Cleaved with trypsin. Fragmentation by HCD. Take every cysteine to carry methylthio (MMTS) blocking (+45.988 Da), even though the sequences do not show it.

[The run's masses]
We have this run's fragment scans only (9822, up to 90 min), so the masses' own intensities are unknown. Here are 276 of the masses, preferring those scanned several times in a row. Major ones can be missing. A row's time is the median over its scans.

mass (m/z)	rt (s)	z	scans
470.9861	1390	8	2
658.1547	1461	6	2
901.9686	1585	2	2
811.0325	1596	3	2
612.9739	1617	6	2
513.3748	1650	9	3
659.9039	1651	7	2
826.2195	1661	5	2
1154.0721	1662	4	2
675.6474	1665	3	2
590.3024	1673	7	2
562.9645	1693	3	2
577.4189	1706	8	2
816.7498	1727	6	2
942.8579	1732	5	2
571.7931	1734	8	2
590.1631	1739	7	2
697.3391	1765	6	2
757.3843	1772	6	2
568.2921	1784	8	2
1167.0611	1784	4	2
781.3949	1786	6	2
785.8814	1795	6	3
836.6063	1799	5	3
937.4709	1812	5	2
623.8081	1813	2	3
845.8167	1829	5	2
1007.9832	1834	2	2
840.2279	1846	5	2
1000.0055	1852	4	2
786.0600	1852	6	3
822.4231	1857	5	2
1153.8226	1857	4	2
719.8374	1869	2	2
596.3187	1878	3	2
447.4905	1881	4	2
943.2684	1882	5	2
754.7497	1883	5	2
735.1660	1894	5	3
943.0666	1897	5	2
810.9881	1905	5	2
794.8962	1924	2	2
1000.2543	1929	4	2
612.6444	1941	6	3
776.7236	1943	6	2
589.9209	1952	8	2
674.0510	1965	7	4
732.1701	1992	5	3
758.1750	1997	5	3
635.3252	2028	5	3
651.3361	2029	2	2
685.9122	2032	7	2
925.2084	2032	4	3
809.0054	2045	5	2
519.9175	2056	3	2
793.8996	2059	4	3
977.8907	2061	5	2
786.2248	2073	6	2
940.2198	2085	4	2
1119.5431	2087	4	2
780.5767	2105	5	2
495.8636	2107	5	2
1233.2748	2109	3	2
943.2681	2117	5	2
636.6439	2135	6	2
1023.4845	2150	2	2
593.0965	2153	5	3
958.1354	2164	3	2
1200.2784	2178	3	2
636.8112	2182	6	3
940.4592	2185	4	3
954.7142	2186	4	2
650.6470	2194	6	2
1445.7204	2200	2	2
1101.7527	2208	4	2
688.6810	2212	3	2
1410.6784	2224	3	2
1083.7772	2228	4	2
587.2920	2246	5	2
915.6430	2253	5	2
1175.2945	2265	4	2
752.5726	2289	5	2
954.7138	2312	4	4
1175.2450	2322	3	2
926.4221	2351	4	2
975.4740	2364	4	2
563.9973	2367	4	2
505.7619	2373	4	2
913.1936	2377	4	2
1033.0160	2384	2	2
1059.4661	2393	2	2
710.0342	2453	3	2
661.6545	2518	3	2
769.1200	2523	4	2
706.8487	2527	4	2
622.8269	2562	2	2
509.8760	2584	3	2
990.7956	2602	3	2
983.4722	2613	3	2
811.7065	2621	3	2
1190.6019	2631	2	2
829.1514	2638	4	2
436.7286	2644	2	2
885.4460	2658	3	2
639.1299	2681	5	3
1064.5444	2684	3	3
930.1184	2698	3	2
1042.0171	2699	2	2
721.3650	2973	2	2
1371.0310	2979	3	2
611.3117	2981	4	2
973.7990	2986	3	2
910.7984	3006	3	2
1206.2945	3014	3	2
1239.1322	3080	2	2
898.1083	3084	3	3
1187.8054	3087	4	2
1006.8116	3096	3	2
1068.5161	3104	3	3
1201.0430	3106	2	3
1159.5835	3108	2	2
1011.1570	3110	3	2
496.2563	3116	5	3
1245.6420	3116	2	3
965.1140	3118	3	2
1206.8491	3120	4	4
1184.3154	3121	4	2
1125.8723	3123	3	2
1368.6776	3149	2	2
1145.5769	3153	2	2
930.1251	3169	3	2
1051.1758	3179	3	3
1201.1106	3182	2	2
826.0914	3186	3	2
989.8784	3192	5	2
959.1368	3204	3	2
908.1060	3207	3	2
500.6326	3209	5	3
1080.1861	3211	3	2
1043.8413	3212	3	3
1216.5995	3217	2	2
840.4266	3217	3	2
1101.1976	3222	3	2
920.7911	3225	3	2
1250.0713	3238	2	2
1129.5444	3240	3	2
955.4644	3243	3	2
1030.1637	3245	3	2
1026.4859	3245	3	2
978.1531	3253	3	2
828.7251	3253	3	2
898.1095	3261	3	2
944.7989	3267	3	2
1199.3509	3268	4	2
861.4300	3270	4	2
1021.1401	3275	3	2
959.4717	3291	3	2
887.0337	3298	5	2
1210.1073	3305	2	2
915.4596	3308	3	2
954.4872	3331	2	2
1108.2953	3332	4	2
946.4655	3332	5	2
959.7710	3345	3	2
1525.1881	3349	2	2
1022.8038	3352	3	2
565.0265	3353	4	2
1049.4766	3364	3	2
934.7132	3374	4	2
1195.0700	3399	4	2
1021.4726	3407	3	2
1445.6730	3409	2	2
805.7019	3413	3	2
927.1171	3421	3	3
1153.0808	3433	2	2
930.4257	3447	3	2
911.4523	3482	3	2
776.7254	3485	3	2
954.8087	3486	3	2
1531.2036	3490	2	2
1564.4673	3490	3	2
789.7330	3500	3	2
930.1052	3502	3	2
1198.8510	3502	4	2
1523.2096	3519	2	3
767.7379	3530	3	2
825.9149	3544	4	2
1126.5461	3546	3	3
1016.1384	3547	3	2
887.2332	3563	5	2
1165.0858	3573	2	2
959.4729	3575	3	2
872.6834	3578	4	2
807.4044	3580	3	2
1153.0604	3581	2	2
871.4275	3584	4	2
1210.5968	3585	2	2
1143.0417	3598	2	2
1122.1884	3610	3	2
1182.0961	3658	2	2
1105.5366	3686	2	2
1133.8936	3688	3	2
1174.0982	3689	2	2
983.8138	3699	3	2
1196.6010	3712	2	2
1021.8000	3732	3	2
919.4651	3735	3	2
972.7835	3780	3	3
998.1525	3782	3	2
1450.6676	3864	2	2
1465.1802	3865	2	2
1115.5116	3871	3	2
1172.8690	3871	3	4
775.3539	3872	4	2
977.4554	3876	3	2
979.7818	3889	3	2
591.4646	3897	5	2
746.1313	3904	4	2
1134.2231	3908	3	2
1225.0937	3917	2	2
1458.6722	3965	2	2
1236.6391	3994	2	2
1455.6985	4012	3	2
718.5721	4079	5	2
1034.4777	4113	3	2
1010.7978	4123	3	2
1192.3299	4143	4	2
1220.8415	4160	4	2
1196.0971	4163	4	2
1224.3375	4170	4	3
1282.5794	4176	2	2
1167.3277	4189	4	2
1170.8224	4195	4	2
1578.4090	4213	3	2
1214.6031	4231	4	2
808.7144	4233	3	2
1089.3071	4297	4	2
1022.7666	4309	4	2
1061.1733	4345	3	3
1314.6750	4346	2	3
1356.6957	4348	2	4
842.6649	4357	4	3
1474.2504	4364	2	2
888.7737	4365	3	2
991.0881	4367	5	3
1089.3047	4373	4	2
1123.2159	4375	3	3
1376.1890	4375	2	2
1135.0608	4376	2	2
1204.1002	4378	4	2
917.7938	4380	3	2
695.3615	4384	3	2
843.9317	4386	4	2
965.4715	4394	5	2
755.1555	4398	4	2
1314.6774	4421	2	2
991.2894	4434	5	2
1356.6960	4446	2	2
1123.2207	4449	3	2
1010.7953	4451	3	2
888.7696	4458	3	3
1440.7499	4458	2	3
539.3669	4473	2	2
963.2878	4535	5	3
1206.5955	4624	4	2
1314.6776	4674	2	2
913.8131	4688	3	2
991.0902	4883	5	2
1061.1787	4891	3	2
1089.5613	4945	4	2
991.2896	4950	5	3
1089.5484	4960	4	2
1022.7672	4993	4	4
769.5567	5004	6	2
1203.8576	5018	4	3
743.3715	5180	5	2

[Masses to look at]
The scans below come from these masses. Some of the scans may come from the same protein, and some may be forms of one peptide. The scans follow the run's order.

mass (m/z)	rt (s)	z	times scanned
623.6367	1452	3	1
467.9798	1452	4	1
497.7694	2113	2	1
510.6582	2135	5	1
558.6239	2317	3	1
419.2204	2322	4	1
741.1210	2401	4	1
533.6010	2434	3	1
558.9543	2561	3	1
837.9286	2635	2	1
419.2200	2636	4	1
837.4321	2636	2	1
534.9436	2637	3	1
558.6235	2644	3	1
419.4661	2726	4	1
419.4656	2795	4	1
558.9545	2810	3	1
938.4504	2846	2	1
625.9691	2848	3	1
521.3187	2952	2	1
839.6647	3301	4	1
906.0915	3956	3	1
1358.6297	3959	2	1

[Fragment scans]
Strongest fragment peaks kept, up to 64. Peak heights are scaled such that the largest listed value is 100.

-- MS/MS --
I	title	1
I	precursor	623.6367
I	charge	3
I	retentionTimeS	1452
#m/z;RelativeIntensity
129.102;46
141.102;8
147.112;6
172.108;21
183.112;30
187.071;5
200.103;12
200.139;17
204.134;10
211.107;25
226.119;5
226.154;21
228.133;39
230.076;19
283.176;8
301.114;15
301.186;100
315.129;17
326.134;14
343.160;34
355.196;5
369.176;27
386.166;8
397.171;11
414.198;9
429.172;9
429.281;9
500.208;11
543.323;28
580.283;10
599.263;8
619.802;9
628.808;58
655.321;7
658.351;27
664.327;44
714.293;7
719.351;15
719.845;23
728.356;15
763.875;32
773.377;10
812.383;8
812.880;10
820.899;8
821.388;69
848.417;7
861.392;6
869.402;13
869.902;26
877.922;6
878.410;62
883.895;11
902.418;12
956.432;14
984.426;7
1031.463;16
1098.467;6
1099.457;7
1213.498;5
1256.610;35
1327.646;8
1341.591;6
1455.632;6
Fragment matches: y3 at 301.186; y15²⁺ at 821.388; y16²⁺ at 878.410; y11²⁺ at 628.808; y1-H2O at 129.102; y12²⁺ at 664.327; b2 at 228.133; y11 at 1256.610; b3 at 343.160; y14²⁺ at 763.875; y5 at 543.323; y6 at 658.351; y16-NH3²⁺ at 869.902; b2-NH3 at 211.107; y13-NH3²⁺ at 719.845; int PK at 226.154; int AQ-CO at 172.108; int NN[+0.9840] at 230.076; int N[+0.9840]AQ at 315.129; a2 at 200.139; y9 at 1031.463; y13-H2O²⁺ at 719.351; y13²⁺ at 728.356; int NN[+0.9840]A at 301.114; b3-NH3 at 326.134; y16-H2O²⁺ at 869.402; y8 at 902.418; int AQ at 200.103; b4-NH3 at 397.171; y2 at 204.134; y7 at 773.377; y10²⁺ at 580.283; y15-NH3²⁺ at 812.880; b4 at 414.198; y4 at 429.281; y11-H2O²⁺ at 619.802; int NN[+0.9840]AQ at 429.172; y3-H2O at 283.176; int N[+0.9840]AQA at 386.166; y12 at 1327.646; y15-H2O²⁺ at 812.383; int PKEED at 599.263; y12-H2O²⁺ at 655.321; int PKEEDN[+0.9840] at 714.293; y1 at 147.112; int N[+0.9840]A at 187.071; int PKE at 355.196
Peptide candidates:
1. LNN[+0.9840]AQAPKEEDN[+0.9840]NKPGK 0.95

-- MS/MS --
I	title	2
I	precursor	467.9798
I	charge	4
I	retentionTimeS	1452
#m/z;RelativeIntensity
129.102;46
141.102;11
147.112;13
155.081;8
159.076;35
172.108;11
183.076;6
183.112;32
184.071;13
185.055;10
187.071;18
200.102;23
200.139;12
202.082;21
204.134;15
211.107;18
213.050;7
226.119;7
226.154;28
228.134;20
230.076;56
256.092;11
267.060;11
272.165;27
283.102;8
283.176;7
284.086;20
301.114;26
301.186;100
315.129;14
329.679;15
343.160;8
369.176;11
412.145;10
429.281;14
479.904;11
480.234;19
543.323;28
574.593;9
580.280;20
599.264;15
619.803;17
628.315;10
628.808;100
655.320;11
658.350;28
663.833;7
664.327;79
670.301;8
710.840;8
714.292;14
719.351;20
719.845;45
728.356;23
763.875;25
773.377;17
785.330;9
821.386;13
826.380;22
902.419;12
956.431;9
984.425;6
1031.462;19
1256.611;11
Same neutral mass as scan 1, in a different charge state and at about the same time. The peaks in common include that scan's y9, y10²⁺, y11, y11²⁺, y12²⁺, y13²⁺, y14²⁺ and y15²⁺.
Fragment matches: y11²⁺ at 628.808; y3 at 301.186; y12²⁺ at 664.327; int NN[+0.9840] at 230.076; y1-H2O at 129.102; y13-NH3²⁺ at 719.845; int N[+0.9840]A-CO at 159.076; y6 at 658.350; y5 at 543.323; int PK at 226.154; y5²⁺ at 272.165; int NN[+0.9840]A at 301.114; y14²⁺ at 763.875; int AQ at 200.102; y13²⁺ at 728.356; int NN[+0.9840]-CO at 202.082; y10²⁺ at 580.280; b2 at 228.134; y13-H2O²⁺ at 719.351; y9 at 1031.462; int N[+0.9840]A at 187.071; b2-NH3 at 211.107; y11-H2O²⁺ at 619.803; y7 at 773.377; y2 at 204.134; y6²⁺ at 329.679; int PKEED at 599.264; int PKEEDN[+0.9840] at 714.292; y4 at 429.281; int N[+0.9840]AQ at 315.129; y15²⁺ at 821.386; y1 at 147.112; a2 at 200.139; y8 at 902.419; y11 at 1256.611; y12-H2O²⁺ at 655.320; int AQ-CO at 172.108; b3 at 343.160; int PG at 155.081; y3-H2O at 283.176
Peptide candidates:
1. LNN[+0.9840]AQAPKEEDN[+0.9840]NKPGK 0.98

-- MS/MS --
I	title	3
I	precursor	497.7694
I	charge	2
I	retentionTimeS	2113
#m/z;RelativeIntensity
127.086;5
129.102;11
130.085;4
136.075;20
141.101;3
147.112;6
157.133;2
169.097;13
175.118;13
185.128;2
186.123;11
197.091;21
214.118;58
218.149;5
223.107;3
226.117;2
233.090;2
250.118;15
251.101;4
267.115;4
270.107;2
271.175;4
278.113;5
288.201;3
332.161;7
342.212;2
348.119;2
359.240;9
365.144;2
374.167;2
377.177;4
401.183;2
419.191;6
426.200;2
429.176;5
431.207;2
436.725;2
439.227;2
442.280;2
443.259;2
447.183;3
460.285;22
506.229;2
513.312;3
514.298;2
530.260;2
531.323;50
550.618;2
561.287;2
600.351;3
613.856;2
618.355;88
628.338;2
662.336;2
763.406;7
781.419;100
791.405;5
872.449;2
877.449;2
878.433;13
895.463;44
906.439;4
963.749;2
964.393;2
Fragment matches: y7 at 781.419; y6 at 618.355; b2 at 214.118; y5 at 531.323; y8 at 895.463; y4 at 460.285; b2-NH3 at 197.091; Y immonium at 136.075; int NY-CO at 250.118; y1 at 175.118; y8-NH3 at 878.433; a2 at 186.123; y3 at 359.240; y7-H2O at 763.406; int NY at 278.113; b3 at 377.177; y2-NH3 at 271.175; int YS at 251.101; y6-H2O at 600.351; y2 at 288.201; int YS-CO at 223.107; b4-NH3 at 447.183; y5-H2O at 513.312; int AL-CO at 157.133; y3-NH3 at 342.212; y8-H2O at 877.449; int YS-H2O at 233.090; y4-H2O at 442.280; int NYS at 365.144; y5-NH3 at 514.298; y8-H2O²⁺ at 439.227; y4-NH3 at 443.259; int AL at 185.128
Peptide candidates:
1. VNYSATALR 0.99

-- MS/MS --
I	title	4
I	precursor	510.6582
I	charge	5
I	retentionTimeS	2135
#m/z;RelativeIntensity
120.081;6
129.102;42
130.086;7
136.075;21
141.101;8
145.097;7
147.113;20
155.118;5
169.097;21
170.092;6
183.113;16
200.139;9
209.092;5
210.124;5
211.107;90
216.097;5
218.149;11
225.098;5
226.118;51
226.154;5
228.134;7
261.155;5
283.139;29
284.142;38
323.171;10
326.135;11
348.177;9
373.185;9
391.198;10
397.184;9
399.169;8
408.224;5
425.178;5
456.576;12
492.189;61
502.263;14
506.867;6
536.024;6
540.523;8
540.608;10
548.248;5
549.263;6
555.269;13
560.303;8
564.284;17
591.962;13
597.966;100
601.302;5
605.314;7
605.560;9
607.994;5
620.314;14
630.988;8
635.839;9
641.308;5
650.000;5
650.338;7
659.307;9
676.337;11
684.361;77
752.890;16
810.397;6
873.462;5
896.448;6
Fragment matches: y15³⁺ at 597.966; b2-NH3 at 211.107; y11²⁺ at 684.361; y1-H2O at 129.102; Y immonium at 136.075; int PA at 169.097; y1 at 147.113; y14³⁺ at 564.284; y12²⁺ at 752.890; y12³⁺ at 502.263; y11³⁺ at 456.576; y13³⁺ at 540.608; b3 at 391.198; b3-H2O at 373.185; b6 at 659.307; y10²⁺ at 635.839; a2 at 200.139; int PA-CO at 141.101; y16³⁺ at 630.988; y17³⁺ iso1 at 650.338; y1-NH3 at 130.086; b2 at 228.134; y15²⁺ at 896.448; y13²⁺ at 810.397; y17³⁺ at 650.000; b6-H2O at 641.308; int TADH at 425.178; b2-H2O at 210.124
Peptide candidates:
1. QVYPNGVTADHPAYRPHLDRDK 0.99

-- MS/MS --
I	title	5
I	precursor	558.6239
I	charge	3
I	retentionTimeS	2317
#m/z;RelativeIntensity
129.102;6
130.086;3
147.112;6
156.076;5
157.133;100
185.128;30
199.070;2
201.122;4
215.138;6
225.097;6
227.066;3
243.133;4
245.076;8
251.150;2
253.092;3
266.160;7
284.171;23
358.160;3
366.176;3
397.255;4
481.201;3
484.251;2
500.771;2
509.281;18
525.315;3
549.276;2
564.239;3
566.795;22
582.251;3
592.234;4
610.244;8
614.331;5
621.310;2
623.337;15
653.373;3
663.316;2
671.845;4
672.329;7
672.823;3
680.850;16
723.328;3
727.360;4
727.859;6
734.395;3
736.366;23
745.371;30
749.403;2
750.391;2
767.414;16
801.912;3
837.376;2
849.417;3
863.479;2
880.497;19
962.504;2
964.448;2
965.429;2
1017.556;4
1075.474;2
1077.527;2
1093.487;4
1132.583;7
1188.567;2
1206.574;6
Fragment matches: a2 at 157.133; b2 at 185.128; y12²⁺ at 745.371; y12-H2O²⁺ at 736.366; y2 at 284.171; y9²⁺ at 566.795; y7 at 880.497; y8²⁺ at 509.281; y11²⁺ at 680.850; y6 at 767.414; y10²⁺ at 623.337; int ED at 245.076; y9 at 1132.583; y2-H2O at 266.160; y1 at 147.112; int DH-CO at 225.097; y1-H2O at 129.102; int LE-CO at 215.138; y10-H2O²⁺ at 614.331; y11-H2O²⁺ at 671.845; y3 at 397.255; y8 at 1017.556; int LE at 243.133; y5 at 653.373; int LED at 358.160; int LDH at 366.176; int DH at 253.092; int DLDH at 481.201; y1-NH3 at 130.086; y13²⁺ at 801.912; int ED-H2O at 227.066; y4 at 525.315; int HL at 251.150; y8-NH3²⁺ at 500.771; y6-NH3 at 750.391; y7-NH3 at 863.479; int LNQQ at 484.251
Peptide candidates:
1. ALEDLDHLNQQIHK 0.99

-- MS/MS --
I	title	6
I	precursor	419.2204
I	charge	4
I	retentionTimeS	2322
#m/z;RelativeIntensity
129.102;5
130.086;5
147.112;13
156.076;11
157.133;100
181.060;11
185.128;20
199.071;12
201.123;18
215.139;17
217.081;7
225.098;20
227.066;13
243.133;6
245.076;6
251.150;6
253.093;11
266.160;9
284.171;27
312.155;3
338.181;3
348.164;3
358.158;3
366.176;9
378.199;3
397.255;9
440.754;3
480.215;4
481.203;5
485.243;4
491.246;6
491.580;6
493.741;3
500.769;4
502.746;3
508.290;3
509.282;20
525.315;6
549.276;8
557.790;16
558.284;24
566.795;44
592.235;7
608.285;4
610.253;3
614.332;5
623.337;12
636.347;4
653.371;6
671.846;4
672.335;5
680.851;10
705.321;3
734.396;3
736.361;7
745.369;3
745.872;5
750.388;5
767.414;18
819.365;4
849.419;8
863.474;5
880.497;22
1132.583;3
The same neutral mass as scan 5, at another charge and at about the same time. The peaks in common include scan 5's y6, y7, y8²⁺, y9, y9²⁺, y10²⁺, y11²⁺ and y12²⁺.
Fragment matches: a2 at 157.133; y9²⁺ at 566.795; y2 at 284.171; y9-NH3²⁺ at 558.284; y7 at 880.497; y8²⁺ at 509.282; b2 at 185.128; int DH-CO at 225.098; y6 at 767.414; int LE-CO at 215.139; y9-H2O²⁺ at 557.790; int ED-H2O at 227.066; y1 at 147.112; y10²⁺ at 623.337; int DH at 253.093; y11²⁺ at 680.851; int LDH at 366.176; y3 at 397.255; y2-H2O at 266.160; y12-H2O²⁺ at 736.361; int ED-CO at 217.081; int LE at 243.133; int HL at 251.150; int ED at 245.076; y5 at 653.371; y4 at 525.315; y1-NH3 at 130.086; y10-H2O²⁺ at 614.332; y1-H2O at 129.102; int DLDH at 481.203; y11-NH3²⁺ at 672.335; y6-NH3 at 750.388; y7-NH3 at 863.474; y12²⁺ iso1 at 745.872; y5-NH3 at 636.347; y8-NH3²⁺ at 500.769; y11-H2O²⁺ at 671.846; int DHLN at 480.215; y9³⁺ at 378.199; y12²⁺ at 745.369; y4-NH3 at 508.290; y7²⁺ at 440.754; int LED at 358.158; y9 at 1132.583
Peptide candidates:
1. ALEDLDHLNQQIHK 0.99

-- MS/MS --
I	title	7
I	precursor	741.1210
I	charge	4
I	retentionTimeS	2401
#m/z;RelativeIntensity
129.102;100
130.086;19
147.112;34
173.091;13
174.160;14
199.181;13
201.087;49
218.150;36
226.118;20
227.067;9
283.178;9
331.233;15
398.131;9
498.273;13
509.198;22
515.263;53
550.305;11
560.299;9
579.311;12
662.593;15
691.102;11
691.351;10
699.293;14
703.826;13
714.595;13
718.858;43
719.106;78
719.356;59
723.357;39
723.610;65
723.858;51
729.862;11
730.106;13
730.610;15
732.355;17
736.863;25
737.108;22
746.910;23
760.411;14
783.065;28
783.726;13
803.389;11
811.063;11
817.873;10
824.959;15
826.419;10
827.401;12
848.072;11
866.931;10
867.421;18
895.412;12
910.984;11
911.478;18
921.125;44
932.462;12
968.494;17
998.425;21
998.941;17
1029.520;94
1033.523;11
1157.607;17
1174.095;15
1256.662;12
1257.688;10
Fragment matches: y1-H2O at 129.102; y10 at 1029.520; y10²⁺ at 515.263; y2 at 218.150; y1 at 147.112; y23³⁺ at 783.065; prec-NH3⁴⁺ at 736.863; y14²⁺ at 746.910; prec-NH3⁴⁺ iso1 at 737.108; y1-NH3 at 130.086; y19²⁺ at 968.494; y11 at 1157.607; y23²⁺ at 1174.095; y16²⁺ at 824.959; y3 at 331.233; y7 at 760.411; y14³⁺ at 498.273; y9 at 932.462; y11²⁺ at 579.311; y18²⁺ at 910.984; y16³⁺ at 550.305; b2-H2O at 227.067; int KPG at 283.178; y5 at 560.299
Peptide candidates:
1. EDNKKPGKEDGN[+0.9840]GVHVVKPGDTVNDIAK 0.85
2. something unlisted 0.15

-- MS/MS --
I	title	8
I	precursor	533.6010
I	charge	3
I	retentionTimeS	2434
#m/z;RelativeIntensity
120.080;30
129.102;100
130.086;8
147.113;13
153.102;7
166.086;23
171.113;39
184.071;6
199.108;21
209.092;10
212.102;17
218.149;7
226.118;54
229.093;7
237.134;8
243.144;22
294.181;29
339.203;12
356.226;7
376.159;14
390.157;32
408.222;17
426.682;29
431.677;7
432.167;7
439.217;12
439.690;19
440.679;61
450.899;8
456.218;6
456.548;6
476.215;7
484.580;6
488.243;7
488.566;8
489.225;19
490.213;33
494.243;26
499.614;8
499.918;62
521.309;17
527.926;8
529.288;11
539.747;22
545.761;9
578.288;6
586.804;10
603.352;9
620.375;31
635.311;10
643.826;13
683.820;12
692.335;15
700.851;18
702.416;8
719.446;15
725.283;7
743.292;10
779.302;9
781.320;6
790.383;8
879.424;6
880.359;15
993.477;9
Fragment matches: y14³⁺ at 499.918; b9²⁺ at 440.679; a2 at 171.113; b10²⁺ at 490.213; y5 at 620.375; F immonium at 120.080; y2 at 294.181; y1 at 166.086; b11²⁺ at 539.747; int NK at 243.144; b2 at 199.108; y13²⁺ at 700.851; y4 at 521.309; y3 at 408.222; int PN at 212.102; y13-NH3²⁺ at 692.335; y6 at 719.446; b9 at 880.359; y12²⁺ at 643.826; y10²⁺ at 529.288; y11²⁺ at 586.804; y12-NH3²⁺ at 635.311; b8 at 743.292; y5-NH3 at 603.352; prec-NH3³⁺ at 527.926; y6-NH3 at 702.416; int HV at 237.134; int NN at 229.093; b9-H2O²⁺ at 431.677; b8-H2O at 725.283; int LNK at 356.226; b9-NH3²⁺ at 432.167; y11-NH3²⁺ at 578.288
Peptide candidates:
1. TPNNDGSGHVVLNKF 0.99

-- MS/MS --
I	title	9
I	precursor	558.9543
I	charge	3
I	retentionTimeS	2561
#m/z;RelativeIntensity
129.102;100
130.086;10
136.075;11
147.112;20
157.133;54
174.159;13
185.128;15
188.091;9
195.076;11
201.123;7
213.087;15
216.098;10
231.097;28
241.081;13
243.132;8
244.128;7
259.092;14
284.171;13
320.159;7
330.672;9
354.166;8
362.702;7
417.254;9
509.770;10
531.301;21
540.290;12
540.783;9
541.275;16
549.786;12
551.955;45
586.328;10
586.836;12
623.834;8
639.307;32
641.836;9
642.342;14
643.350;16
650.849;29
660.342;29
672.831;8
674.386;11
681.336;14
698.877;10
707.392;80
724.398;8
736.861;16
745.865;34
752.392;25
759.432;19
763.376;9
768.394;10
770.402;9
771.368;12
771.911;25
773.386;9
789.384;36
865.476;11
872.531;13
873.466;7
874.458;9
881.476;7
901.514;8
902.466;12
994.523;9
Fragment matches: y1-H2O at 129.102; a2 at 157.133; y12²⁺ at 745.865; b6-H2O at 639.307; y1 at 147.112; y12-H2O²⁺ at 736.861; b2 at 185.128; y11²⁺ at 681.336; y2 at 284.171; y1-NH3 at 130.086; y6 at 768.394; y8²⁺ at 509.770; y11-NH3²⁺ at 672.831; y10²⁺ at 623.834; y7 at 881.476
Peptide candidates:
1. ALEDLDHLN[+0.9840]QQIHK 0.40
2. ALEDLDHLNQ[+0.9840]QIHK 0.30
3. ALEDLDHLNQQ[+0.9840]IHK 0.25
These differ only in where the modification sits.

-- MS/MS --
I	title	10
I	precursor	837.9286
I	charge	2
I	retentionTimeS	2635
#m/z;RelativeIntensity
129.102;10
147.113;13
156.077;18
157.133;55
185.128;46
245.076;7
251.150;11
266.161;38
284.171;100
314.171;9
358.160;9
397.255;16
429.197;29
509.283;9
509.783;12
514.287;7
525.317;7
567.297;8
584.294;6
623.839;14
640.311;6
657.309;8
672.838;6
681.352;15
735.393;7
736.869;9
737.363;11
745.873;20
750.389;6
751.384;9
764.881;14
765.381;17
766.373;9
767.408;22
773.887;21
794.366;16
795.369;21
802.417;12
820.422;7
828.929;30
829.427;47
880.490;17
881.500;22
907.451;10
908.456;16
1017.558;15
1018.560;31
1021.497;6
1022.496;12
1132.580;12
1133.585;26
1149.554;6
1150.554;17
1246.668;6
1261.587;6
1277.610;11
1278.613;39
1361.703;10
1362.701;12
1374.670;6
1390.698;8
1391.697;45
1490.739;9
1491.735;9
Relative to scan 6, the neutral mass is about 0.99 Da heavier. The peaks in common include that scan's b2, y1, y2, y3 and y4. Shifted by that mass, divided by the ion's charge: scan 6's y7 to 881.500, y8²⁺ to 509.783, y9 to 1133.585, y9²⁺ to 567.297, y10²⁺ to 623.839.
Fragment matches: y2 at 284.171; a2 at 157.133; prec-NH3²⁺ at 829.427; b2 at 185.128; b12 at 1391.697; b11 at 1278.613; y8 at 1018.560; prec-H2O²⁺ at 828.929; b4 at 429.197; y9 at 1133.585; y7 at 881.500; y12²⁺ at 745.873; b13²⁺ iso1 at 765.381; b10 at 1150.554; y3 at 397.255; b7 at 794.366; y11²⁺ at 681.352; b13²⁺ at 764.881; y10²⁺ at 623.839; y1 at 147.113; y8²⁺ at 509.783; b9 at 1022.496; y11 iso1 at 1362.701; y13²⁺ at 802.417; y12-NH3²⁺ at 737.363; y11 at 1361.703; b8 at 907.451; y1-H2O at 129.102; y6-NH3 at 751.384; b3 at 314.171; y12-H2O²⁺ at 736.869; y12 iso1 at 1491.735; y12 at 1490.739; b6 at 657.309; y9²⁺ at 567.297; y4 at 525.317; y10 at 1246.668; b11-NH3 at 1261.587; y11-NH3²⁺ at 672.838; b12-NH3 at 1374.670
Peptide candidates:
1. ALEDLDHLN[+0.9840]QQIHK 0.50
2. ALEDLDHLNQ[+0.9840]QIHK 0.40
These differ only in where the modification sits.

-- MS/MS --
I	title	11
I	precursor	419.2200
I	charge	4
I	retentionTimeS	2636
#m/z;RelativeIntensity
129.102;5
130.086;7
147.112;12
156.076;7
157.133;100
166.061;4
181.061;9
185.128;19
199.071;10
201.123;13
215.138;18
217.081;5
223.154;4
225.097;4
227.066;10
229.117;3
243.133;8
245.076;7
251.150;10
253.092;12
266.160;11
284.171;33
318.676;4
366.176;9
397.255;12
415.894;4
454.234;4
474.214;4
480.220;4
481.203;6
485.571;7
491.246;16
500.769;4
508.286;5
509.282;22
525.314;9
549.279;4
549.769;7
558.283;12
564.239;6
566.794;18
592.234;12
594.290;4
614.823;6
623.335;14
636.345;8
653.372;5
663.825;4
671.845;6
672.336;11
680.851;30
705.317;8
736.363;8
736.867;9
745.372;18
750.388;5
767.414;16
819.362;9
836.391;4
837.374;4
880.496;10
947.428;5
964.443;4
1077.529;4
Same neutral mass as scan 5, at another charge, but 5 min later. Shared peaks include that scan's y5, y6, y7, y8²⁺, y9²⁺, y10²⁺, y11²⁺ and y12²⁺.
Fragment matches: a2 at 157.133; y2 at 284.171; y11²⁺ at 680.851; y8²⁺ at 509.282; b2 at 185.128; y12²⁺ at 745.372; y9²⁺ at 566.794; int LE-CO at 215.138; y6 at 767.414; y10²⁺ at 623.335; int DL-CO at 201.123; y9-NH3²⁺ at 558.283; y1 at 147.112; y3 at 397.255; int DH at 253.092; y11-NH3²⁺ at 672.336; y2-H2O at 266.160; y7 at 880.496; int ED-H2O at 227.066; int HL at 251.150; int LDH at 366.176; y4 at 525.314; y12-H2O²⁺ iso1 at 736.867; y12-H2O²⁺ at 736.363; y5-NH3 at 636.345; int LE at 243.133; y1-NH3 at 130.086; int ED at 245.076; y11-H2O²⁺ at 671.845; int DLDH at 481.203; y10-NH3²⁺ at 614.823; int ED-CO at 217.081; y1-H2O at 129.102; y5 at 653.372; y4-NH3 at 508.286; y6-NH3 at 750.388; int HL-CO at 223.154; y5-NH3²⁺ at 318.676; int DHLN at 480.220; y8-NH3²⁺ at 500.769; int DH-CO at 225.097; y10³⁺ at 415.894; int DL at 229.117
Peptide candidates:
1. ALEDLDHLNQQIHK 0.99

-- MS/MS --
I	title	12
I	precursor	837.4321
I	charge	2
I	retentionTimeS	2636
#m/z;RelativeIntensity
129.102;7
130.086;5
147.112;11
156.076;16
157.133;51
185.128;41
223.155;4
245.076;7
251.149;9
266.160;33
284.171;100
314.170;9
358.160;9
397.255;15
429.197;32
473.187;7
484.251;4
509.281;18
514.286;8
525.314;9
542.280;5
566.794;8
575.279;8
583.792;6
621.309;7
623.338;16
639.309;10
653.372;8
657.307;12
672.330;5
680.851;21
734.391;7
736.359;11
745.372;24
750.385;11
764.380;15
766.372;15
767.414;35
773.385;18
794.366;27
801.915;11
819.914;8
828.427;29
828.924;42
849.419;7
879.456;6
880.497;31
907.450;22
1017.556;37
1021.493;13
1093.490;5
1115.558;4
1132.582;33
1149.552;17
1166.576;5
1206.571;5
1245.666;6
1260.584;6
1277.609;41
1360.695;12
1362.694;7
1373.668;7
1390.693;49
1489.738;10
The same neutral mass as scan 5, in a different charge state, but 5 min later. Recurring here: that scan's y8, y8²⁺, y9, y9²⁺, y10²⁺, y11²⁺, y12²⁺ and y13²⁺.
Fragment matches: y2 at 284.171; a2 at 157.133; b12 at 1390.693; prec-NH3²⁺ at 828.924; b2 at 185.128; b11 at 1277.609; y8 at 1017.556; y6 at 767.414; y9 at 1132.582; y2-H2O at 266.160; b4 at 429.197; y7 at 880.497; prec-H2O²⁺ at 828.427; b7 at 794.366; y12²⁺ at 745.372; b8 at 907.450; y11²⁺ at 680.851; y8²⁺ at 509.281; b10 at 1149.552; y10²⁺ at 623.338; b13²⁺ at 764.380; a7 at 766.372; y3 at 397.255; b9 at 1021.493; b6 at 657.307; y11 at 1360.695; y6-NH3 at 750.385; y13²⁺ at 801.915; y12-H2O²⁺ at 736.359; y1 at 147.112; y12 at 1489.738; b11²⁺ at 639.309; b3 at 314.170; int HL at 251.149; int LED at 358.160; y4 at 525.314; y9²⁺ at 566.794; a5 at 514.286; b10²⁺ at 575.279; y5 at 653.372; a12 at 1362.694; b12-NH3 at 1373.668; y1-H2O at 129.102; int ED at 245.076; int EDLD at 473.187; y10 at 1245.666; a8 at 879.456; b11-NH3 at 1260.584; b5 at 542.280; y1-NH3 at 130.086; y9-NH3 at 1115.558; int LNQQ at 484.251; int HL-CO at 223.155
Peptide candidates:
1. ALEDLDHLNQQIHK 0.99

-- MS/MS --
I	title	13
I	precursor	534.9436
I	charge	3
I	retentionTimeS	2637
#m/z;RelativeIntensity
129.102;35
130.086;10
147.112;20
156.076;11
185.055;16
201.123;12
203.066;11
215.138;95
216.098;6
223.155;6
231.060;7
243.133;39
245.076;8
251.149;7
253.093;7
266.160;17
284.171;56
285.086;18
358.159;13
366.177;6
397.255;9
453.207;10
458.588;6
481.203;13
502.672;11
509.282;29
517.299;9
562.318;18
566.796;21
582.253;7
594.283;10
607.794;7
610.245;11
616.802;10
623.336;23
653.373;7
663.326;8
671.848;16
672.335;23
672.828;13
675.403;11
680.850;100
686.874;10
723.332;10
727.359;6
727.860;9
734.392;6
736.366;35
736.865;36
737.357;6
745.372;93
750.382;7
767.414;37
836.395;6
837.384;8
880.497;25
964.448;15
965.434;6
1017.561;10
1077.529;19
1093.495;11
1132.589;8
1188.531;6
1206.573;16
Compared with scan 12, this peptide measures about 71.04 Da lighter. Shared peaks include scan 12's y7, y8, y8²⁺, y9, y9²⁺, y10²⁺, y11²⁺ and y12²⁺. Moved by the same mass: scan 12's b3 to 243.133 (b2 here), b4 to 358.159 (b3 here), b7 to 723.332 (b6 here), b11 to 1206.573 (b10 here).
Fragment matches: y11²⁺ at 680.850; a2 at 215.138; y12²⁺ at 745.372; y2 at 284.171; b2 at 243.133; y6 at 767.414; y12-NH3²⁺ at 736.865; y1-H2O at 129.102; y12-H2O²⁺ at 736.366; y8²⁺ at 509.282; y7 at 880.497; y11-NH3²⁺ at 672.335; y10²⁺ at 623.336; y9²⁺ at 566.796; y1 at 147.112; y2-H2O at 266.160; y11-H2O²⁺ at 671.848; b10 at 1206.573; int DLDH at 481.203; b3 at 358.159; b6 at 723.332; y1-NH3 at 130.086; y8 at 1017.561; y3 at 397.255; int ED at 245.076; y9 at 1132.589; int DH at 253.093; int HL at 251.149; y5 at 653.373; y6-NH3 at 750.382; int HL-CO at 223.155; int LDH at 366.177
Peptide candidates:
1. LEDLDHLNQQIHK 0.99

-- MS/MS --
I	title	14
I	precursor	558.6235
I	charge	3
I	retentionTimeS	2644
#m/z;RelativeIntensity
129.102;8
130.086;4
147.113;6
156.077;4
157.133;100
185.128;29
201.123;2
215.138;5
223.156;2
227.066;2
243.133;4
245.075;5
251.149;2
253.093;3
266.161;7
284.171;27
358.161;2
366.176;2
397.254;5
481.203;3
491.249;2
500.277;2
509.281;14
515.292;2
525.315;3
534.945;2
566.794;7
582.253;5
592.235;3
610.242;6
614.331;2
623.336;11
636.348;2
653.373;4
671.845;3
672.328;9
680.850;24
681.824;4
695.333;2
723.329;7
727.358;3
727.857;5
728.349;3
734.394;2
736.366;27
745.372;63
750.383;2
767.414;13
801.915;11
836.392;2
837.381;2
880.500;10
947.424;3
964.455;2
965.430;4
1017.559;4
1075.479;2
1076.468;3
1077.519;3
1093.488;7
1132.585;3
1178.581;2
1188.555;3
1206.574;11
Same neutral mass as scan 12, in a different charge state and at about the same time. Recurring here: scan 12's y8, y8²⁺, y9, y9²⁺, y10²⁺, y11²⁺, y12²⁺ and y13²⁺.
Fragment matches: a2 at 157.133; y12²⁺ at 745.372; b2 at 185.128; y12-H2O²⁺ at 736.366; y2 at 284.171; y11²⁺ at 680.850; y8²⁺ at 509.281; y6 at 767.414; y10²⁺ at 623.336; y13²⁺ at 801.915; y7 at 880.500; y1-H2O at 129.102; y9²⁺ at 566.794; y2-H2O at 266.161; y1 at 147.113; int LE-CO at 215.138; y3 at 397.254; int ED at 245.075; int LE at 243.133; y8 at 1017.559; y5 at 653.373; y1-NH3 at 130.086; y9 at 1132.585; y4 at 525.315; y11-H2O²⁺ at 671.845; int DLDH at 481.203; int DH at 253.093; int ED-H2O at 227.066; int HL at 251.149; y6-NH3 at 750.383; y13³⁺ at 534.945; y5-NH3 at 636.348; int LDH at 366.176; y10-H2O²⁺ at 614.331; int LED at 358.161; int HL-CO at 223.156
Peptide candidates:
1. ALEDLDHLNQQIHK 0.99

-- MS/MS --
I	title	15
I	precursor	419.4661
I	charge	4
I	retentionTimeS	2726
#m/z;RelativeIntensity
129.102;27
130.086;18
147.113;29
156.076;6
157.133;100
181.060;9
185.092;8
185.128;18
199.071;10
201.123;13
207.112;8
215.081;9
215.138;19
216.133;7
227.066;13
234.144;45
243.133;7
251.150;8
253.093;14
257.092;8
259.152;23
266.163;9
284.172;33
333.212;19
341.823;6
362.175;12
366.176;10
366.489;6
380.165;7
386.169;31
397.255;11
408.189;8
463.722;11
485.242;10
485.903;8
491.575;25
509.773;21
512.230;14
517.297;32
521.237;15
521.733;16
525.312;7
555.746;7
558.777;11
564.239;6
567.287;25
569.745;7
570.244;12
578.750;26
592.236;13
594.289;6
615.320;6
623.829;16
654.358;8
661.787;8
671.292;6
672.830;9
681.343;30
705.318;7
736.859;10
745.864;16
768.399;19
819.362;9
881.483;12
Relative to scan 6, the neutral mass is about 0.98 Da heavier. Shared peaks include that scan's b2, y1, y2, y3 and y4. Shifted by that mass, divided by the ion's charge: scan 6's y5 to 654.358, y6 to 768.399, y7 to 881.483, y8²⁺ to 509.773, y9²⁺ to 567.287.
Fragment matches: a2 at 157.133; y2 at 284.172; y11²⁺ at 681.343; y1 at 147.113; y1-H2O at 129.102; y9²⁺ at 567.287; y8²⁺ at 509.773; int LE-CO at 215.138; y6 at 768.399; b2 at 185.128; y1-NH3 at 130.086; y12²⁺ at 745.864; y10²⁺ at 623.829; int DH at 253.093; y7 at 881.483; y3 at 397.255; y9-NH3²⁺ at 558.777; y12-H2O²⁺ at 736.859; int LDH at 366.176; y2-H2O at 266.163; y11-NH3²⁺ at 672.830; int HL at 251.150; y5 at 654.358; y4 at 525.312; int LE at 243.133; y10-NH3²⁺ at 615.320
Peptide candidates:
1. ALEDLDHLNQ[+0.9840]QIHK 0.80
2. ALEDLDHLN[+0.9840]QQIHK 0.15
These differ only in where the modification sits.

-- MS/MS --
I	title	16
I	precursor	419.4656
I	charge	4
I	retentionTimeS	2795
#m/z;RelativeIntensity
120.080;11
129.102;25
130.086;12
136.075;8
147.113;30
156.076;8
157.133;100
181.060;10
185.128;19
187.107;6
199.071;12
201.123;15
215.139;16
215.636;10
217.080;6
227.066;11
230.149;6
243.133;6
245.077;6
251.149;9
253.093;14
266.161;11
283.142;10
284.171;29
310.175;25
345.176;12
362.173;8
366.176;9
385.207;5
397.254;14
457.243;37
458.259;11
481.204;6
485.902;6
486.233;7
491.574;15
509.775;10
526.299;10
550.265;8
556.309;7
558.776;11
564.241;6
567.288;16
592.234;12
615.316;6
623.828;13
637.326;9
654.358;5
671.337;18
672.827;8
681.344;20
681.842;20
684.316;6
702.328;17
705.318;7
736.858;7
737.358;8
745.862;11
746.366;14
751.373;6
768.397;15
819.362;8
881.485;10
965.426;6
Against scan 6, the neutral mass is about 0.98 Da heavier. Shared peaks include that scan's b2, y1, y2 and y3. Moved by the same mass, divided by the ion's charge: that scan's y4 to 526.299, y5 to 654.358, y6 to 768.397, y7 to 881.485, y8²⁺ to 509.775.
Fragment matches: a2 at 157.133; y1 at 147.113; y2 at 284.171; y1-H2O at 129.102; y11²⁺ iso1 at 681.842; y11²⁺ at 681.344; b2 at 185.128; int LE-CO at 215.139; y9²⁺ at 567.288; y6 at 768.397; y3 at 397.254; y12²⁺ iso1 at 746.366; int DH at 253.093; y10²⁺ at 623.828; y1-NH3 at 130.086; y9-NH3²⁺ at 558.776; y12²⁺ at 745.862; y2-H2O at 266.161; int ED-H2O at 227.066; y7 at 881.485; y8²⁺ at 509.775; y4 at 526.299; int LDH at 366.176; int HL at 251.149; y5-NH3 at 637.326; y12-NH3²⁺ at 737.358; y11-NH3²⁺ at 672.827; y12-H2O²⁺ at 736.858; int DLDH at 481.204; int LE at 243.133; y10-NH3²⁺ at 615.316; int ED at 245.077; y6-NH3 at 751.373; int ED-CO at 217.080; y5 at 654.358
Peptide candidates:
1. ALEDLDHLNQQ[+0.9840]IHK 0.95

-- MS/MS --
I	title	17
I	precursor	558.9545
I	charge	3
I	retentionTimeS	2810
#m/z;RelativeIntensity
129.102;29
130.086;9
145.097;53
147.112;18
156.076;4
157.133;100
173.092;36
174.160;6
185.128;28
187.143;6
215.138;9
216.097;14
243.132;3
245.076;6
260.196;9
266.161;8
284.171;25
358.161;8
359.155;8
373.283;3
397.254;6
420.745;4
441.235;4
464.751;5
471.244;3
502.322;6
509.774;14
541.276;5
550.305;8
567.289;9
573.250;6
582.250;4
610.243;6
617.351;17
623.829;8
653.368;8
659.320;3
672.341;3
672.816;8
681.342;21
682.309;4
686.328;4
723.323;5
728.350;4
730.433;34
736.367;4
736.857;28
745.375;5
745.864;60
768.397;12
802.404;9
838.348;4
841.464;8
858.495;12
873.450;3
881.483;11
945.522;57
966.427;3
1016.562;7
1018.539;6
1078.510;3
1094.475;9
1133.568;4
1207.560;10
Same neutral mass as scan 16, in a different charge state and at about the same time. A modification may sit on another residue here, which would move the fragments between the two sites. Shared peaks include that scan's y3, y6, y7, y8²⁺, y9²⁺, y10²⁺, y11²⁺ and y12²⁺.
Fragment matches: a2 at 157.133; y12²⁺ at 745.864; y1-H2O at 129.102; b2 at 185.128; y12-H2O²⁺ at 736.857; y2 at 284.171; y11²⁺ at 681.342; y1 at 147.112; y8²⁺ at 509.774; y6 at 768.397; y7 at 881.483; y1-NH3 at 130.086; int LE-CO at 215.138; y9²⁺ at 567.289; y13²⁺ at 802.404; y2-H2O at 266.161; y10²⁺ at 623.829; y5 at 653.368; int LED at 358.161; y3 at 397.254; y8 at 1018.539; int ED at 245.076; y9 at 1133.568; int LE at 243.132; y11-H2O²⁺ at 672.341; int LEDL at 471.244
Peptide candidates:
1. ALEDLDHLN[+0.9840]QQIHK 0.90

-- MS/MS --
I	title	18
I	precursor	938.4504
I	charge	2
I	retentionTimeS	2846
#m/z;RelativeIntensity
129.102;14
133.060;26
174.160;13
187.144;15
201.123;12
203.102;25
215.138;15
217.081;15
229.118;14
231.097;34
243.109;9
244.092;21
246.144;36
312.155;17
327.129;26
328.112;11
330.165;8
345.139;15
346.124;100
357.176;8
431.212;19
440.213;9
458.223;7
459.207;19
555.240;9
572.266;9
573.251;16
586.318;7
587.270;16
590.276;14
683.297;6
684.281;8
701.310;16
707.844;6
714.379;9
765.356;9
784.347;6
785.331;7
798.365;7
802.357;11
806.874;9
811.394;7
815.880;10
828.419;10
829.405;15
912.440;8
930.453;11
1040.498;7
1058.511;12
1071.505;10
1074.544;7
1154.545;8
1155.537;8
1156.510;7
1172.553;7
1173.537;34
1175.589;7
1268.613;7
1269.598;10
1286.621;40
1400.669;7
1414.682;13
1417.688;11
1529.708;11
Fragment matches: b3 at 346.124; b11 at 1286.621; y2 at 246.144; b2 at 231.097; b10 at 1173.537; int QDT-H2O at 327.129; y1 at 133.060; a2 at 203.102; int QD at 244.092; a4 at 431.212; b4 at 459.207; b6 at 701.310; b5 at 573.251; b10²⁺ at 587.270; int DT at 217.081; int TL-CO at 187.144; int QDT at 345.139; int TL at 215.138; y2-NH3 at 229.118; y5 at 590.276; b12 at 1414.682; b9 at 1058.511; b3-H2O at 328.112; b13 at 1529.708; y12 at 1417.688; b7 at 802.357; b8 at 930.453; b11-NH3 at 1269.598; b14²⁺ at 815.880; int NQ at 243.109; b5-H2O at 555.240; b13²⁺ at 765.356; b14-H2O²⁺ at 806.874; y5-H2O at 572.266; b8-H2O at 912.440; int QDI at 357.176; y3-NH3 at 330.165; b6-NH3 at 684.281; b9-H2O at 1040.498; y10 at 1175.589; b10-NH3 at 1156.510; b7-NH3 at 785.331; y12-NH3 at 1400.669; int IQDT at 458.223; b11-H2O at 1268.613; y9 at 1074.544; b7-H2O at 784.347; b6-H2O at 683.297; b12²⁺ at 707.844
Peptide candidates:
1. TEDINQTKQDIQDTLN 0.99

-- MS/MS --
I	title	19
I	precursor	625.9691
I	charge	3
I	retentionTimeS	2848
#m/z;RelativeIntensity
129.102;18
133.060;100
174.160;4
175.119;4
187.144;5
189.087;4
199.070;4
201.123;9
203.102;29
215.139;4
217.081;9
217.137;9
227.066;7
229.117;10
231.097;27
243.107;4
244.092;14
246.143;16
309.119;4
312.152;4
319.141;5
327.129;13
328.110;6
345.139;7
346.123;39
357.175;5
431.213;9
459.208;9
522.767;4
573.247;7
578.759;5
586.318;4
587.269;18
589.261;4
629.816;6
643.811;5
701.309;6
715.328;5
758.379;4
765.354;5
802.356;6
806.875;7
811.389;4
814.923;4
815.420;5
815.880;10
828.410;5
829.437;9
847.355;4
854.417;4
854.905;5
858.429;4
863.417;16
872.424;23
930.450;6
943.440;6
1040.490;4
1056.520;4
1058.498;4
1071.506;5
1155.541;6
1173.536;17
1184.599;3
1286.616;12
The same neutral mass as scan 18, in a different charge state and at about the same time. Shared peaks include scan 18's b9, b10, b10²⁺, b11, b13²⁺, b14²⁺, y1 and y2.
Fragment matches: y1 at 133.060; b3 at 346.123; a2 at 203.102; b2 at 231.097; b15²⁺ at 872.424; b10²⁺ at 587.269; b10 at 1173.536; b15-H2O²⁺ at 863.417; y2 at 246.143; int QD at 244.092; int QDT-H2O at 327.129; b11 at 1286.616; y2-NH3 at 229.117; b14²⁺ at 815.880; int DT at 217.081; a4 at 431.213; b4 at 459.208; int QDT at 345.139; b5 at 573.247; b14-H2O²⁺ at 806.875; b3-H2O at 328.110; b6 at 701.309; b7 at 802.356; b8 at 930.450; b13²⁺ at 765.354; b10-NH3²⁺ at 578.759; int TL-CO at 187.144; int QDI at 357.175; b11²⁺ at 643.811; int DT-H2O at 199.070; int NQ at 243.107; int DT-CO at 189.087; b9 at 1058.498; y9-H2O at 1056.520; int TL at 215.139; b9-H2O at 1040.490
Peptide candidates:
1. TEDINQTKQDIQDTLN 0.99

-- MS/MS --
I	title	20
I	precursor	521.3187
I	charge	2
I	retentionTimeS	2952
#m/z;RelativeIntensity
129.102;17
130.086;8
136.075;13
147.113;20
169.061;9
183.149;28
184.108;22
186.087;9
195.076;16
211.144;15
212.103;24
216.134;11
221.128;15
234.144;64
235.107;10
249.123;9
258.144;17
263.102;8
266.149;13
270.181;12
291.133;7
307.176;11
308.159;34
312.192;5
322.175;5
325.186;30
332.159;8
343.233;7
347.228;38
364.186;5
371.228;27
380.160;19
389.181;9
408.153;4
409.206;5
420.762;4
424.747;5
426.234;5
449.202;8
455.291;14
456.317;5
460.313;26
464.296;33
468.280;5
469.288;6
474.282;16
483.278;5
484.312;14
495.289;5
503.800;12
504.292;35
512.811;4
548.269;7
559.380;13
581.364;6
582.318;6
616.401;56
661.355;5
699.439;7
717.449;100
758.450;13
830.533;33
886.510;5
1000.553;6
Fragment matches: y7 at 717.449; y2 at 234.144; y6 at 616.401; y3 at 347.228; b3-NH3 at 308.159; y9²⁺ at 464.296; y8 at 830.533; b3 at 325.186; int PL-CO at 183.149; int LTGV at 371.228; y4 at 460.313; b2 at 212.103; a2 at 184.108; y1 at 147.113; int TGV at 258.144; y1-H2O at 129.102; b2-NH3 at 195.076; int PL at 211.144; y9-H2O²⁺ at 455.291; y5 at 559.380; int GVI at 270.181; b3-H2O at 307.176; y2-H2O at 216.134; y1-NH3 at 130.086; y7-H2O at 699.439; b6 at 582.318; int PLTGVI at 581.364; int PLT at 312.192; b4 at 426.234; b4-NH3 at 409.206; int PLTGV at 468.280
Peptide candidates:
1. NPLTGVIISK 0.99

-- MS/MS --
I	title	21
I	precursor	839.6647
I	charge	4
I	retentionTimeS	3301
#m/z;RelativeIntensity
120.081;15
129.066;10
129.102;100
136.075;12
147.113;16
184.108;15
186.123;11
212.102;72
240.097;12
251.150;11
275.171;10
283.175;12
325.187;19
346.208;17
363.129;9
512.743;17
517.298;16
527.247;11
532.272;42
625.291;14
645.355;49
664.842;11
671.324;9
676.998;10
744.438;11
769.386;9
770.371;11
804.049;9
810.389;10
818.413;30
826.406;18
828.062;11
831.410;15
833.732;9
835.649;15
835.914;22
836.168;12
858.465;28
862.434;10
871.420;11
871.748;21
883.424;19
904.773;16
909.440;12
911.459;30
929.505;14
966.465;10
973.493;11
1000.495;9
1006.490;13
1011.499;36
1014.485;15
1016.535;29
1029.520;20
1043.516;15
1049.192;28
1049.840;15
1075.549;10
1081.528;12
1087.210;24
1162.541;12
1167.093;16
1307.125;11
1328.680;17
Fragment matches: y1-H2O at 129.102; b2 at 212.102; y6 at 645.355; y5 at 532.272; y10 at 1016.535; y8 at 858.465; b24³⁺ iso1 at 871.748; b3 at 325.187; b15-H2O²⁺ at 826.406; y13 at 1328.680; b9²⁺ at 512.743; y3 at 346.208; y1 at 147.113; F immonium at 120.081; a2 at 184.108; b18²⁺ at 1014.485; b6 at 625.291; y9 at 929.505; y13²⁺ at 664.842; b24³⁺ at 871.420; y2 at 275.171; b12²⁺ at 671.324
Peptide candidates:
1. PNLNADQRN[+0.9840]GFIQSLKDDPSQSANVLGEAQK 0.90

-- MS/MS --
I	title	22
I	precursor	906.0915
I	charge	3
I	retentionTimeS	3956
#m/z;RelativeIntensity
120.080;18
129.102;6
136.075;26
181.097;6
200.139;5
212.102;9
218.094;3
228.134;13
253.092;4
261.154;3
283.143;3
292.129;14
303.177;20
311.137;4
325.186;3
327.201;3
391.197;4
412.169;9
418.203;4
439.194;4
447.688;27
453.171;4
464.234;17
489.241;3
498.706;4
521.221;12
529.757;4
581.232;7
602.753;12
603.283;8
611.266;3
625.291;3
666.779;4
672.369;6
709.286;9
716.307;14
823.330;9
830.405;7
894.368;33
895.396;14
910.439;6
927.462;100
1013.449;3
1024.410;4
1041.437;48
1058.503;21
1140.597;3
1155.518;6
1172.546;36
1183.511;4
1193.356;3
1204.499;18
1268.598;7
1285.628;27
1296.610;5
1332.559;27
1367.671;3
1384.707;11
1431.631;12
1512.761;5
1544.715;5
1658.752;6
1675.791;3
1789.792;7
Fragment matches: y8 at 927.462; b9 at 1041.437; y10 at 1172.546; b8 at 894.368; b8²⁺ at 447.688; b11 at 1332.559; y11 at 1285.628; Y immonium at 136.075; y9 at 1058.503; y2 at 303.177; F immonium at 120.080; b10 at 1204.499; y8²⁺ at 464.234; int YQ at 292.129; b15²⁺ at 895.396; int QV at 228.134; b9²⁺ at 521.221; b10²⁺ at 602.753; b12 at 1431.631; y12 at 1384.707; b7²⁺ at 412.169; b7 at 823.330; int PN at 212.102; b6 at 709.286; y5 at 603.283; b5 at 581.232; y7 at 830.405; y11-NH3 at 1268.598; b15 at 1789.792; b14 at 1658.752; y8-NH3 at 910.439; y10-NH3 at 1155.518; y13 at 1512.761; int QV-CO at 200.139; b13 at 1544.715; y9²⁺ at 529.757; int FY at 311.137; b11²⁺ at 666.779; b4 at 453.171; y3 at 418.203; b2 at 253.092; b9-NH3 at 1024.410; int YQV at 391.197; int FYQ at 439.194; y4 at 489.241; int FY-CO at 283.143; int PNL at 325.186; int VLN at 327.201; y12-NH3 at 1367.671; int PNLNAD at 625.291
Peptide candidates:
1. HDEAQQNAFYQVLNMPNLNADQR 0.99

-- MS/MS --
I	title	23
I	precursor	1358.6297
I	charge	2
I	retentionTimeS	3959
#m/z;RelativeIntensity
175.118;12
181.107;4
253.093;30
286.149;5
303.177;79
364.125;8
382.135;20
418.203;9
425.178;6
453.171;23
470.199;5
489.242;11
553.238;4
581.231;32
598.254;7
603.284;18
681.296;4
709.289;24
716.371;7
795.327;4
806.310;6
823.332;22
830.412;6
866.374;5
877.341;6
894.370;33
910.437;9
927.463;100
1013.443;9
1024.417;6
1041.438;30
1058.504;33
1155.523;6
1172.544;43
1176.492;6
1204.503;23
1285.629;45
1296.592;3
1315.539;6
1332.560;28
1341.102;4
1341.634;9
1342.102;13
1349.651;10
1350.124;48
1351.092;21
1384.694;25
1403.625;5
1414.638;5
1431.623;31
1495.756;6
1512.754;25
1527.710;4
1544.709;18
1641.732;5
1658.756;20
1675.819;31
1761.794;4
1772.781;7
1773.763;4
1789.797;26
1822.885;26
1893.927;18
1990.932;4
Same neutral mass as scan 22, in a different charge state and at about the same time. Shared peaks include scan 22's y5, y7, y8, y9, y10, y11, y12 and y13.
Fragment matches: y8 at 927.463; y2 at 303.177; prec-NH3²⁺ at 1350.124; y11 at 1285.629; y10 at 1172.544; y9 at 1058.504; b8 at 894.370; b5 at 581.231; y14 at 1675.819; b12 at 1431.623; b2 at 253.093; b9 at 1041.438; b11 at 1332.560; y15 at 1822.885; b15 at 1789.797; y12 at 1384.694; y13 at 1512.754; b6 at 709.289; b4 at 453.171; b10 at 1204.503; b7 at 823.332; b14 at 1658.756; b3 at 382.135; y16 at 1893.927; y5 at 603.284; b13 at 1544.709; y1 at 175.118; y4 at 489.242; y8-NH3 at 910.437; a9 at 1013.443; y3 at 418.203; b3-H2O at 364.125; y6 at 716.371; b15-NH3 at 1772.781; b9-NH3 at 1024.417; b11-NH3 at 1315.539; y7 at 830.412; b7-NH3 at 806.310; b8-NH3 at 877.341; y10-NH3 at 1155.523; a4 at 425.178; a8 at 866.374; b14-NH3 at 1641.732; a12 at 1403.625; y2-NH3 at 286.149; y17-NH3 at 1990.932; a15 at 1761.794; a5 at 553.238; a6 at 681.296
Peptide candidates:
1. HDEAQQNAFYQVLNMPNLNADQR 0.99

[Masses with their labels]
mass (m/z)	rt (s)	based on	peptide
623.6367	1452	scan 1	LNN[+0.9840]AQAPKEEDN[+0.9840]NKPGK
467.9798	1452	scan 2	LNN[+0.9840]AQAPKEEDN[+0.9840]NKPGK
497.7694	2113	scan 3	VNYSATALR
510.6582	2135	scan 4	QVYPNGVTADHPAYRPHLDRDK
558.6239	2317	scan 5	ALEDLDHLNQQIHK
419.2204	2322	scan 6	ALEDLDHLNQQIHK
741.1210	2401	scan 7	EDNKKPGKEDGN[+0.9840]GVHVVKPGDTVNDIAK
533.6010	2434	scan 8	TPNNDGSGHVVLNKF
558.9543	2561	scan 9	ALEDLDHLN[+0.9840]QQIHK (site uncertain)
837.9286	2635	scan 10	ALEDLDHLN[+0.9840]QQIHK (site uncertain)
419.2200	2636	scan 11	ALEDLDHLNQQIHK
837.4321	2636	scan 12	ALEDLDHLNQQIHK
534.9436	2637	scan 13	LEDLDHLNQQIHK
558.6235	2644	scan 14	ALEDLDHLNQQIHK
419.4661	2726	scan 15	ALEDLDHLNQ[+0.9840]QIHK (site uncertain)
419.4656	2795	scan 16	ALEDLDHLNQQ[+0.9840]IHK
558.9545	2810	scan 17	ALEDLDHLN[+0.9840]QQIHK
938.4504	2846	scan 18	TEDINQTKQDIQDTLN
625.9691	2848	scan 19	TEDINQTKQDIQDTLN
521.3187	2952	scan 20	NPLTGVIISK
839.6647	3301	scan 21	PNLNADQRN[+0.9840]GFIQSLKDDPSQSANVLGEAQK
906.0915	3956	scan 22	HDEAQQNAFYQVLNMPNLNADQR
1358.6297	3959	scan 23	HDEAQQNAFYQVLNMPNLNADQR